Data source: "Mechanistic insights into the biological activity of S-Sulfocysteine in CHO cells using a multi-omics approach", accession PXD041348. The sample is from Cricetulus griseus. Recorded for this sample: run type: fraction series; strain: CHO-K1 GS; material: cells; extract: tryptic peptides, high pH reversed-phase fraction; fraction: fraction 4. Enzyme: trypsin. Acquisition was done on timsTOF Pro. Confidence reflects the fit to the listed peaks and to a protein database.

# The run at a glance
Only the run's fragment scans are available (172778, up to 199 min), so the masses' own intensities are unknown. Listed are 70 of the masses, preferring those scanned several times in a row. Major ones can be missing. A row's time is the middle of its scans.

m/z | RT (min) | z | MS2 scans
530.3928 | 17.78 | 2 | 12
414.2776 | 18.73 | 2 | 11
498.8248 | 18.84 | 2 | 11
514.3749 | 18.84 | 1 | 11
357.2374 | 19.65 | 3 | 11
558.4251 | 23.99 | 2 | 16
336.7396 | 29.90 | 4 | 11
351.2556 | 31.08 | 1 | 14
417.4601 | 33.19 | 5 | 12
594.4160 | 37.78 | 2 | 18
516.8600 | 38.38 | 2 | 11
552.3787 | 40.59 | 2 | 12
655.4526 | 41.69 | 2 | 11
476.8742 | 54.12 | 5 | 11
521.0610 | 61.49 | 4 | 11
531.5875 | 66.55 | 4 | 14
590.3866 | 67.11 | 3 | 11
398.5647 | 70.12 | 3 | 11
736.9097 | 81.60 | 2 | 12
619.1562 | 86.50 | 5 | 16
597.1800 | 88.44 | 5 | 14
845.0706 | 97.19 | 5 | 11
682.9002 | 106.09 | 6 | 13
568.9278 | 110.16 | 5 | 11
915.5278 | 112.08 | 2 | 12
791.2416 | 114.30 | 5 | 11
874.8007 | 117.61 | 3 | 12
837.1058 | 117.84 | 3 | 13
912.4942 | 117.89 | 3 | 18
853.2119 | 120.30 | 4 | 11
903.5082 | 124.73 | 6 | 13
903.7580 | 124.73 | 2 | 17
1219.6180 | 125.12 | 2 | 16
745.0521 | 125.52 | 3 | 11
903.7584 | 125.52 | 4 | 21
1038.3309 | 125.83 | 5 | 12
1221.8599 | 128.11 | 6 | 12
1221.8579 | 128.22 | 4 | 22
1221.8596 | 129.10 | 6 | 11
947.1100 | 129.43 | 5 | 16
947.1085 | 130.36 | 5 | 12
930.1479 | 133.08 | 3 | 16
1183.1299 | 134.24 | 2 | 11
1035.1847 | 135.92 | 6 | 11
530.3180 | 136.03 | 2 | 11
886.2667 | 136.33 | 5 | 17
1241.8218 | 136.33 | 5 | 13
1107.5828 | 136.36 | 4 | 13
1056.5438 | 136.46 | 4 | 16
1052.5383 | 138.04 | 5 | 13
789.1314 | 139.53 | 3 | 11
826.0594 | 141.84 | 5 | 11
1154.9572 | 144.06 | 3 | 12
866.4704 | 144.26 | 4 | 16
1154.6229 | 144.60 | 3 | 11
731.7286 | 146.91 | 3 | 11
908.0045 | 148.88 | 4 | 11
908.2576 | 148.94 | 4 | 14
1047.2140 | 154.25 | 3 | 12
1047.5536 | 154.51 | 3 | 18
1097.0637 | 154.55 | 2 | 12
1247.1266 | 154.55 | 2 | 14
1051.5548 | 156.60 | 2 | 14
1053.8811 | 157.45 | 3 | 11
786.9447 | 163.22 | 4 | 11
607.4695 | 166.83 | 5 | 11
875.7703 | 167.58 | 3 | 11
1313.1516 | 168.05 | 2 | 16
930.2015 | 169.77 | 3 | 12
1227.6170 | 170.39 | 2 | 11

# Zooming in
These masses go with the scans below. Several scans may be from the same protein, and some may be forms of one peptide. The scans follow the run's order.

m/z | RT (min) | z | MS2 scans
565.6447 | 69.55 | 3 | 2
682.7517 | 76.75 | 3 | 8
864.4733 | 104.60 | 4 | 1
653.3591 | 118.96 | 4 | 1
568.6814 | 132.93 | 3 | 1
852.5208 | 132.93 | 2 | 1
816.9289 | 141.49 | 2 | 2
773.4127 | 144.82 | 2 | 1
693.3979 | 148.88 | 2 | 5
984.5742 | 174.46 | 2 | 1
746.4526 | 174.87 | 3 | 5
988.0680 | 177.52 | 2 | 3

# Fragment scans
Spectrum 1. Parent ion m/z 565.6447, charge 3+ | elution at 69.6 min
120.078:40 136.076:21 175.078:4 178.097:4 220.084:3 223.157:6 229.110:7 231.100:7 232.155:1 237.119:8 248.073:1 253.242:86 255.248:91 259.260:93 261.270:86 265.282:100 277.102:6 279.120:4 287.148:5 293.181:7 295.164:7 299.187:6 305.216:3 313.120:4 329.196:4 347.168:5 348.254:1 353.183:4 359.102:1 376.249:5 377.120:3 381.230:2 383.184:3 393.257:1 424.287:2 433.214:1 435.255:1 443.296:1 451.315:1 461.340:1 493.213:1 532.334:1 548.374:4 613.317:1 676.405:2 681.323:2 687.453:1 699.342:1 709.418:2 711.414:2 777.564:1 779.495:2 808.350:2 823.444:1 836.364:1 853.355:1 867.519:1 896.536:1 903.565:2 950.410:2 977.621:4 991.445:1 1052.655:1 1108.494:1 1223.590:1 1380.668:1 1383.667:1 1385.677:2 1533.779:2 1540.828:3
Proposed peptide: (+304.21)-FC(+57.02)SEYRPK(+304.21), 90%
Annotation: {"120.078": "F immonium", "136.076": "Y immonium", "548.374": "y2", "305.216": "cleaved tag", "424.287": "a1", "681.323": "b3-H2O", "699.342": "b3", "451.315": "y1", "613.317": "y7-H2O²⁺", "991.445": "b5", "687.453": "y3-NH3"}

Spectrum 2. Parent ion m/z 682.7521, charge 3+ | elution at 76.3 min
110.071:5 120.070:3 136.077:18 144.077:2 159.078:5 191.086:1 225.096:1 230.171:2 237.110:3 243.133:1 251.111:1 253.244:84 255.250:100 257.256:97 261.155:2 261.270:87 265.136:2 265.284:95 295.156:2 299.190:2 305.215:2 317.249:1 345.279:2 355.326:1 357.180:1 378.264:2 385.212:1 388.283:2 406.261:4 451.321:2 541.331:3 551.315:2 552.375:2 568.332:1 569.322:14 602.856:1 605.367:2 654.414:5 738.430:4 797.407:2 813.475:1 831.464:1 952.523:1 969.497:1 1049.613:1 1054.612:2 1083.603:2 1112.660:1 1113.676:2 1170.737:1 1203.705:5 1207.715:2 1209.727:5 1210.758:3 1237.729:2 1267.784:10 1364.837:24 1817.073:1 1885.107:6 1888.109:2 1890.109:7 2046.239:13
Proposed peptide: (+304.21)-TYIPPK(+304.21)GETK(+304.21), 90%
Annotation: {"1364.837": "y7", "136.077": "Y immonium", "569.322": "b2", "2046.239": "precursor", "1267.784": "y6", "654.414": "a3", "406.261": "b1", "738.430": "y4", "541.331": "a2", "551.315": "b2-H2O", "378.264": "a1", "305.215": "cleaved tag", "552.375": "y2", "451.321": "y1", "1170.737": "y5"}

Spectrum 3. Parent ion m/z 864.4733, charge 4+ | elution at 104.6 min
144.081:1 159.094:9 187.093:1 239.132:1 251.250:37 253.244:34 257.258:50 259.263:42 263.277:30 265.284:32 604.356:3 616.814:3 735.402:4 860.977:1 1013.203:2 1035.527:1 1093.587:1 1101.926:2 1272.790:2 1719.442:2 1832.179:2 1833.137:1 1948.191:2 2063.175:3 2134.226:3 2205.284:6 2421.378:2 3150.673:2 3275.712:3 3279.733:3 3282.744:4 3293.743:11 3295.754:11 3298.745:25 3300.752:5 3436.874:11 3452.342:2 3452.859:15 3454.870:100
Proposed peptide: (+304.21)-LGEMWNNTAADDK(+304.21)QPYEK(+304.21)K(+304.21), 90%
Annotation: {"3454.870": "precursor", "159.094": "W immonium", "2205.284": "y11", "735.402": "b4", "2063.175": "y9", "2134.226": "y10", "604.356": "b3", "1272.790": "y5", "1948.191": "y8", "1013.203": "y18³⁺", "1035.527": "b6", "1833.137": "y7"}

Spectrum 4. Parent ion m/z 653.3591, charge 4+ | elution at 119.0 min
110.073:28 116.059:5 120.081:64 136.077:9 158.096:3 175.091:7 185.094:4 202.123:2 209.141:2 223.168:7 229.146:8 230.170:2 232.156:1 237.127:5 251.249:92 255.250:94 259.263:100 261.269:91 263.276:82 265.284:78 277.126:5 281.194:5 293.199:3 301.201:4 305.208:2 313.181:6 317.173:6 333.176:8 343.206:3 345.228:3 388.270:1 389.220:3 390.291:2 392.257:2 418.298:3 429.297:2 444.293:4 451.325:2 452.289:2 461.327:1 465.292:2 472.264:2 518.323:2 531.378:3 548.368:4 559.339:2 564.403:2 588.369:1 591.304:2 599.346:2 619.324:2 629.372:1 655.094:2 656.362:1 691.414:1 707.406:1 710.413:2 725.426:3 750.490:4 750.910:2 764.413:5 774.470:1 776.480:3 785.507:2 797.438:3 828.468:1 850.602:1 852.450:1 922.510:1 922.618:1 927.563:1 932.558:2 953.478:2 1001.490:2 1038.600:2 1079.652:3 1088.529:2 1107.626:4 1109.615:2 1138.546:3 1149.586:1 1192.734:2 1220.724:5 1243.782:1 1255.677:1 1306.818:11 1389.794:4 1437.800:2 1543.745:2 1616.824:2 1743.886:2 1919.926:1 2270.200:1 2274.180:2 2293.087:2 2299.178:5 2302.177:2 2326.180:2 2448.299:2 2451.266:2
Proposed peptide: (+304.21)-RPPSAFFLFC(+57.02)SEYRPK(+304.21), 90%
Annotation: {"120.081": "F immonium", "136.077": "Y immonium", "764.413": "b10²⁺", "1220.724": "b8", "548.368": "y2", "1107.626": "b7", "725.426": "b4-NH3", "451.325": "y1", "1743.886": "b12", "472.264": "b6-NH3²⁺"}

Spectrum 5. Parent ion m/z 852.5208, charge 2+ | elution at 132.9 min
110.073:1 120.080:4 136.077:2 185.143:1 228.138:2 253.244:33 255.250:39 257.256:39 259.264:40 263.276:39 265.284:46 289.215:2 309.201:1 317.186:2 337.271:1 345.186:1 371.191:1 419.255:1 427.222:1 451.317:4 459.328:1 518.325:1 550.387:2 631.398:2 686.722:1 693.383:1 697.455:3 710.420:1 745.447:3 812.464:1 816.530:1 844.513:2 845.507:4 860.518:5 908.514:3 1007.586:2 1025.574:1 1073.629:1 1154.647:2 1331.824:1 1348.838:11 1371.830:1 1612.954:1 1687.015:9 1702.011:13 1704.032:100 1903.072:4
Proposed peptide: (+304.21)-NVLNVYFVK(+304.21), 90%
Annotation: {"1704.032": "precursor", "860.518": "y4", "120.080": "F immonium", "451.317": "y1", "745.447": "b4", "697.455": "y3", "550.387": "y2", "1007.586": "b6", "136.077": "Y immonium", "1154.647": "b7", "844.513": "b5", "518.325": "b2", "1073.629": "y6", "419.255": "b1"}

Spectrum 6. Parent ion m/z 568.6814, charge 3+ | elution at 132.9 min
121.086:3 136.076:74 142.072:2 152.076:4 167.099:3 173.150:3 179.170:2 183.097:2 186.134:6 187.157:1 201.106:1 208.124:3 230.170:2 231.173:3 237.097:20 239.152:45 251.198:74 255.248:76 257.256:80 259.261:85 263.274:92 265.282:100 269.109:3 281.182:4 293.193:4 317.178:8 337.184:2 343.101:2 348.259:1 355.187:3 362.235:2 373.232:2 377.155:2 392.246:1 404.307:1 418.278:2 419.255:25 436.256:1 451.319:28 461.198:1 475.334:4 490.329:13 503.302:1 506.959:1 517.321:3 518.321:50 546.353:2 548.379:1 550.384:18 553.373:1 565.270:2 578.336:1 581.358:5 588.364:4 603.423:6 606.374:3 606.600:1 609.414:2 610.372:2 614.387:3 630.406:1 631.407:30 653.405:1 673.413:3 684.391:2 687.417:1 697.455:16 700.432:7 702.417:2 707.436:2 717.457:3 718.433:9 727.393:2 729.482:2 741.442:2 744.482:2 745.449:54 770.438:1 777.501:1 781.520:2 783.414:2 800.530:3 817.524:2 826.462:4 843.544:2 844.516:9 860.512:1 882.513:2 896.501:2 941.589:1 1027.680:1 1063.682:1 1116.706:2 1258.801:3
Same neutral mass as scan 5, in a different charge state and at about the same time. The peaks in common include that scan's b1, b2, b4, b5, y1, y2, y3 and y4.
Proposed peptide: (+304.21)-NVLNVYFVK(+304.21), 99%
Annotation: {"136.076": "Y immonium", "745.449": "b4", "518.321": "b2", "631.407": "b3", "451.319": "y1", "419.255": "b1", "550.384": "y2", "697.455": "y3", "490.329": "a2", "844.516": "b5", "717.457": "a4", "614.387": "b3-NH3", "860.512": "y4"}

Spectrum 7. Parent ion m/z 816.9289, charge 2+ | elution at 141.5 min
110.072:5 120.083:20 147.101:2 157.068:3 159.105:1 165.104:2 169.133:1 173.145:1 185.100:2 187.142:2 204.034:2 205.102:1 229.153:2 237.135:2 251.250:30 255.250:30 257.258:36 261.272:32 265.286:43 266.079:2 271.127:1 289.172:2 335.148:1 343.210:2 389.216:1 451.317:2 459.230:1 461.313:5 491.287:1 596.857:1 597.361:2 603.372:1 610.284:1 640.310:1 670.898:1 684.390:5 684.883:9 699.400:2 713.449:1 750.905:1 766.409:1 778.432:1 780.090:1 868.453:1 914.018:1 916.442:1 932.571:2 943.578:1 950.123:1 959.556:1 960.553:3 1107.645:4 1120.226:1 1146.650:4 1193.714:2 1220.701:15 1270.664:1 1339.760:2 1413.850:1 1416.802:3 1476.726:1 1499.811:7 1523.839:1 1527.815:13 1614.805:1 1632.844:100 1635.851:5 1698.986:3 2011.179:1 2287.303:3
Proposed peptide: (+304.21)-RPPSAFFLFC(+57.02)S, 65%
Annotation: {"1632.844": "precursor", "1220.701": "b8", "1527.815": "b10", "1499.811": "a10", "684.390": "b9²⁺", "461.313": "b1", "960.553": "b6", "266.079": "y2"}

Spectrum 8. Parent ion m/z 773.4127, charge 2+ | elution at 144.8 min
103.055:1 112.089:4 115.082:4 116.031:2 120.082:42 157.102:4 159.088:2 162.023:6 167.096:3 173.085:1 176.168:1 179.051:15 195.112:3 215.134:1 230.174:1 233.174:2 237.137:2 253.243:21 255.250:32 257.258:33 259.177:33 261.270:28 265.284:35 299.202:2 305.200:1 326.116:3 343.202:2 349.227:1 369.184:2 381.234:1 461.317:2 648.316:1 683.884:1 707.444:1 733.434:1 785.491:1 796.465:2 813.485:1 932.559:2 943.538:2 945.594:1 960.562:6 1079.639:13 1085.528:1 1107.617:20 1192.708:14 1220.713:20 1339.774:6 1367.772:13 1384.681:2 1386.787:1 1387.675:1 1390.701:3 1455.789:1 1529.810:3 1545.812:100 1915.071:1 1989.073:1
Proposed peptide: (+304.21)-RPPSAFFLFC(+57.02), 99%
Annotation: {"120.082": "F immonium", "1107.617": "b7", "1220.713": "b8", "179.051": "y1", "1079.639": "a7", "1367.772": "b9", "960.562": "b6", "326.116": "y2", "461.317": "b1", "943.538": "b6-NH3", "796.465": "b5-NH3", "932.559": "a6", "1085.528": "y9", "785.491": "a5", "813.485": "b5"}

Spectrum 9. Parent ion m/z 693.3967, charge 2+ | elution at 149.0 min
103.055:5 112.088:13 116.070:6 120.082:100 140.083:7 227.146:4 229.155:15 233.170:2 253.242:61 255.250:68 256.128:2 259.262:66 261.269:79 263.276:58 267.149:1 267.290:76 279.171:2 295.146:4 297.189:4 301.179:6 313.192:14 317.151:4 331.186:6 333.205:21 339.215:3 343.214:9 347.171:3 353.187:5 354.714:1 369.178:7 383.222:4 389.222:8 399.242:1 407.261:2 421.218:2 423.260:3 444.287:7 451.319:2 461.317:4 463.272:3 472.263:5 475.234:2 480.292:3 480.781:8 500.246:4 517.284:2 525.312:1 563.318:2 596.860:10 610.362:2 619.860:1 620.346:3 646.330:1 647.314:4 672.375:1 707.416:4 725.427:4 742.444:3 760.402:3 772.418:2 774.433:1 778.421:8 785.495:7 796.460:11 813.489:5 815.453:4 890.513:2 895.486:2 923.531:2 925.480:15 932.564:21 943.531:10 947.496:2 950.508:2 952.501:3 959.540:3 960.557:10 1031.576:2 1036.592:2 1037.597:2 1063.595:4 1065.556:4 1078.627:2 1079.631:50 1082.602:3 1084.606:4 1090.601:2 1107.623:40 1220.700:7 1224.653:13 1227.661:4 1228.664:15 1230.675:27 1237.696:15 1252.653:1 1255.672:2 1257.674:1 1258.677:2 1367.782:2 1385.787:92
Relative to scan 8, this peptide measures about 160.03 Da lighter. Shared peaks include scan 8's b1, b5, b6, b7 and b8. Shifted by that mass: that scan's y9 to 925.480 (y8 here).
Proposed peptide: (+304.21)-RPPSAFFLF, 65%
Annotation: {"120.082": "F immonium", "1385.787": "precursor", "1079.631": "a7", "1107.623": "b7", "932.564": "a6", "925.480": "y8", "112.088": "R-NH3 immonium", "796.460": "b5-NH3", "960.557": "b6", "943.531": "b6-NH3", "480.781": "b6²⁺", "1220.700": "b8", "785.495": "a5", "472.263": "b6-NH3²⁺", "813.489": "b5", "461.317": "b1", "725.427": "b4-NH3", "742.444": "b4", "279.171": "y2", "1090.601": "b7-NH3"}

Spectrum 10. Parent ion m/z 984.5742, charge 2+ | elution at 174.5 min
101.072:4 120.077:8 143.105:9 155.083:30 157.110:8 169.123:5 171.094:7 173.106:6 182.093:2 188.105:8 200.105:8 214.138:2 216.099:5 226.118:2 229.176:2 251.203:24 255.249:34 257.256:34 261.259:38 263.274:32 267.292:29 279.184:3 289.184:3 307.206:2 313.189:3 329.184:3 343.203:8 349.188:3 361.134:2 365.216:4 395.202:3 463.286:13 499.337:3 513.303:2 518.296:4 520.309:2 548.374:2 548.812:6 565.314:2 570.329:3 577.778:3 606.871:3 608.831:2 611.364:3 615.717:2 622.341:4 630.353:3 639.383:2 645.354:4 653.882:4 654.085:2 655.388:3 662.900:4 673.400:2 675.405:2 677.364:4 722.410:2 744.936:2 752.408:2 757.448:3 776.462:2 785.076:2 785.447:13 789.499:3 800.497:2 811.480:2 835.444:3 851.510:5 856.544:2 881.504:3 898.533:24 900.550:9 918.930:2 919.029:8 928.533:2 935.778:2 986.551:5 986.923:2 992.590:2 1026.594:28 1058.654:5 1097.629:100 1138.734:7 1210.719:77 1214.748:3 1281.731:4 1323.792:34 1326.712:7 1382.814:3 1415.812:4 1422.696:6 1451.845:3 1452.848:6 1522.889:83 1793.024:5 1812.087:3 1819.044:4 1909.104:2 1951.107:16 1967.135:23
Proposed peptide: (+304.21)-ASPPQLQALLQAVNTL, 99%
Annotation: {"1097.629": "b8", "1522.889": "b12", "1210.719": "b9", "1323.792": "b10", "1026.594": "b7", "898.533": "b6", "463.286": "b2", "785.447": "b5", "200.105": "internal-QA", "188.105": "internal-NT-CO", "1452.848": "b11 13C", "216.099": "internal-NT", "101.072": "Q immonium", "1819.044": "b15-H2O", "645.354": "y6", "1451.845": "b11", "313.189": "internal-LQA", "757.448": "a5", "881.504": "b6-NH3", "329.184": "y3-H2O", "639.383": "b4-H2O", "226.118": "internal-PQ"}

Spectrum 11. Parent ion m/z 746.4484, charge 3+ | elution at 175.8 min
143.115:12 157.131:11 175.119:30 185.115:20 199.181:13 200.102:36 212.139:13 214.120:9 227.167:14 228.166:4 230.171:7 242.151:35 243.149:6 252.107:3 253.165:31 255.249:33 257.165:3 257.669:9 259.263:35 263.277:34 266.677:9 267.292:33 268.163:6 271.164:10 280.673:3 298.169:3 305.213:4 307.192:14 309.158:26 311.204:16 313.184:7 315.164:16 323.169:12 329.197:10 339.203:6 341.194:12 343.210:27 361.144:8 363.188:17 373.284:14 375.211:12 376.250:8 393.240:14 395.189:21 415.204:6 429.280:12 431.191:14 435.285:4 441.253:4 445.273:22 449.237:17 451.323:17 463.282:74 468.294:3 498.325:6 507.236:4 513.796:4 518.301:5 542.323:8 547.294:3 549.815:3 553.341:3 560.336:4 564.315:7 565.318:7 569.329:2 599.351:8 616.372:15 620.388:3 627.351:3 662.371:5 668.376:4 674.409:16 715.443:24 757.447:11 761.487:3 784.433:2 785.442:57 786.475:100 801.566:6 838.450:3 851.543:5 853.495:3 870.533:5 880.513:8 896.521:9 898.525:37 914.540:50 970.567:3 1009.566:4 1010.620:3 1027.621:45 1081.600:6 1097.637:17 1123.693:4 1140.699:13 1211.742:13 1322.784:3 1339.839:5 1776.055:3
Relative to scan 10, the neutral mass is about 269.19 Da heavier. Shared peaks include that scan's b2, b5, b6 and b8. Shifted by that mass: scan 10's y6 to 914.540 (y8 here).
Proposed peptide: (+304.21)-ASPPQLQALLQAVNTLLR, 99%
Annotation: {"786.475": "y7", "463.282": "b2", "785.442": "b5", "914.540": "y8", "1027.621": "y9", "898.525": "b6", "175.119": "y1", "715.443": "y6", "445.273": "b2-H2O", "1097.637": "b8", "315.164": "internal-VNT", "616.372": "y5", "1140.699": "y10", "1211.742": "y11", "323.169": "internal-PPQ", "757.447": "a5", "896.521": "y8-H2O", "880.513": "b6-H2O", "542.323": "b3-H2O", "599.351": "y5-NH3", "376.250": "b1", "313.184": "internal-LQA", "564.315": "internal-PPQLQ", "339.203": "internal-PQL", "870.533": "a6", "560.336": "b3", "1123.693": "y10-NH3", "305.213": "cleaved tag", "435.285": "a2", "1009.566": "b7-NH3", "1322.784": "y12-NH3"}

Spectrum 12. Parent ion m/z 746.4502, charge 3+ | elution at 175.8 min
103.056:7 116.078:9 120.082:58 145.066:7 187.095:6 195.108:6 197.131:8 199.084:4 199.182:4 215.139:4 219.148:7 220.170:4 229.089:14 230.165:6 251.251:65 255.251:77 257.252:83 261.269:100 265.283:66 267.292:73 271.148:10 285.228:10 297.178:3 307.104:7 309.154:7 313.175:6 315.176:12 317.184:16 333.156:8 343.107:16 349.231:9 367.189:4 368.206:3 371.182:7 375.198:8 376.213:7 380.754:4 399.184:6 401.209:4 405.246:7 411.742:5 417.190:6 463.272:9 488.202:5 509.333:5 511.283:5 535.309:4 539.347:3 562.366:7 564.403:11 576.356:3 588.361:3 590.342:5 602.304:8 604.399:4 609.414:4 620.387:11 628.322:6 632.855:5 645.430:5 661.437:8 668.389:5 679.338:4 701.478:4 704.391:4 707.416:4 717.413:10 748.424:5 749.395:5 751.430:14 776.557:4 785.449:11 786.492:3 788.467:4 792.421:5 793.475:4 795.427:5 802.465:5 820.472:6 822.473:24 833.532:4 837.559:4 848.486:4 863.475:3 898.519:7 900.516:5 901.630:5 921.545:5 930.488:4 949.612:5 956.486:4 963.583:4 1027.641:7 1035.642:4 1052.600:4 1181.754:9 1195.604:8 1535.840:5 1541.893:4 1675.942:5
The same precursor as scan 11 and at about the same time. The peaks in common include scan 11's b5, b6, y7 and y9.
Proposed peptide: (+304.21)-ASPPQLQALLQAVNTLLR, 55%; (+304.21)-PVPSSLTQAIRNFAK(+304.21), 10%
Different peptides fit this precursor.
Annotation (top candidate): {"785.449": "b5", "898.519": "b6", "1027.641": "y9", "786.492": "y7"}

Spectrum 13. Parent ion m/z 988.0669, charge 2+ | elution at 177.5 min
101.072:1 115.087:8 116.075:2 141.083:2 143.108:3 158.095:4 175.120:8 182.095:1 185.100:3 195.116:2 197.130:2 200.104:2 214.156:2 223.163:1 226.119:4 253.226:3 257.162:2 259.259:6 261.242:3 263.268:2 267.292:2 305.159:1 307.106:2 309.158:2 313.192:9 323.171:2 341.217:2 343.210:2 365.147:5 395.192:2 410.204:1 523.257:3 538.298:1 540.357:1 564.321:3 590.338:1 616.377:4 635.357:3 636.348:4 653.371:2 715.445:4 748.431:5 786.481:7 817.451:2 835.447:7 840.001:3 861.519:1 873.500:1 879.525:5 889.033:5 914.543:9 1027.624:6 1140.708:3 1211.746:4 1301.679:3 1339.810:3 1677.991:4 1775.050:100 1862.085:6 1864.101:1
Compared with scan 11, this peptide measures about 262.20 Da lighter. Recurring here: that scan's y1, y5, y6, y7, y8, y9, y10 and y11.
Proposed peptide: (+42.01)-ASPPQLQALLQAVNTLLR, 99%
Annotation: {"1775.050": "y16", "914.543": "y8", "175.120": "y1", "786.481": "y7", "1862.085": "y17", "1027.624": "y9", "715.445": "y6", "226.119": "internal-PQ", "1211.746": "y11", "616.377": "y5", "1677.991": "y15", "1140.708": "y10", "1339.810": "y12", "395.192": "b4", "200.104": "internal-QA", "323.171": "internal-PPQ", "410.204": "internal-SPPQ", "101.072": "Q immonium", "538.298": "internal-PQLQA"}

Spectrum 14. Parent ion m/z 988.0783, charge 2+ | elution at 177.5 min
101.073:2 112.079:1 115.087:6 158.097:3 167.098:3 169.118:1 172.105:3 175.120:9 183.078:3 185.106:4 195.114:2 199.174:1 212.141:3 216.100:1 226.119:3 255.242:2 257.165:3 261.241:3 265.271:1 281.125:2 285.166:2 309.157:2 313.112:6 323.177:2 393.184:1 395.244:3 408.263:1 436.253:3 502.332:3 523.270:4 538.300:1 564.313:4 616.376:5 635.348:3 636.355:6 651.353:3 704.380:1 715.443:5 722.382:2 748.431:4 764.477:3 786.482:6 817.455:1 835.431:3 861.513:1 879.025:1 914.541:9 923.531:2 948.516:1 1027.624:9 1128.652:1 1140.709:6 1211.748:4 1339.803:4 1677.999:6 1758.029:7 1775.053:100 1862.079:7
The same precursor as scan 13 and at about the same time. Recurring here: scan 13's y8, y9, y10, y11, y12, y15, y16 and y17.
Proposed peptide: (+42.01)-ASPPQLQALLQAVNTLLR, 90%
Annotation: {"1775.053": "y16", "1027.624": "y9", "175.120": "y1", "914.541": "y8", "1862.079": "y17", "1758.029": "y16-NH3", "1140.709": "y10", "786.482": "y7", "1677.999": "y15", "616.376": "y5", "715.443": "y6", "1339.803": "y12", "1211.748": "y11", "564.313": "internal-PPQLQ", "835.431": "b8", "226.119": "internal-PQ", "183.078": "b2-H2O", "502.332": "y4", "635.348": "internal-PPQLQA", "436.253": "internal-PPQL", "195.114": "internal-PP", "948.516": "b9", "538.300": "internal-PQLQA", "879.025": "y16-H2O²⁺"}

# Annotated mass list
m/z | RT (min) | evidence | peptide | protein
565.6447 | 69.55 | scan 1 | (+304.21)-FC(+57.02)SEYRPK(+304.21) | HMGB1
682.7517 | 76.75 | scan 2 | (+304.21)-TYIPPK(+304.21)GETK(+304.21) | HMGB1
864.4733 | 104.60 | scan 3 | (+304.21)-LGEMWNNTAADDK(+304.21)QPYEK(+304.21)K(+304.21) | HMGB1
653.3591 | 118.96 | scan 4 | (+304.21)-RPPSAFFLFC(+57.02)SEYRPK(+304.21) | HMGB1
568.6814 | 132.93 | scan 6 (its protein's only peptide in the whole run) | (+304.21)-NVLNVYFVK(+304.21) | Fitm2 (rests on one peptide)
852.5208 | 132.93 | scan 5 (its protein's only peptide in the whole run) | (+304.21)-NVLNVYFVK(+304.21) | Fitm2 (rests on one peptide)
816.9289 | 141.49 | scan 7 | (+304.21)-RPPSAFFLFC(+57.02)S (uncertain) | HMGB1, if the peptide is right
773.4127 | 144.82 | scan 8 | (+304.21)-RPPSAFFLFC(+57.02) | HMGB1
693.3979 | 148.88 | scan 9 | (+304.21)-RPPSAFFLF (uncertain) | HMGB1, if the peptide is right
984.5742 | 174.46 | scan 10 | (+304.21)-ASPPQLQALLQAVNTL | Peroxisomal membrane protein 4 (A0A061HXW3)
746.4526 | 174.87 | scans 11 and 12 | (+304.21)-ASPPQLQALLQAVNTLLR | Peroxisomal membrane protein 4 (A0A061HXW3)
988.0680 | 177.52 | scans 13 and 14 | (+42.01)-ASPPQLQALLQAVNTLLR | Peroxisomal membrane protein 4 (A0A061HXW3)

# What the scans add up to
- Scans 1, 2, 3, 4 and 8: 5 peptides of High mobility group protein B1 (HMGB1, P07156). These scans cover residues 42-51, 62-77 and 94-112 of its 180 residues. Scans 7 and 9 may belong here too.
- Scans 10, 11, 13 and 14: 2 peptides of Peroxisomal membrane protein 4 (H671_6g15514, A0A061HXW3). These scans cover residues 46-63 of its 513 residues. Scan 12 may belong here too.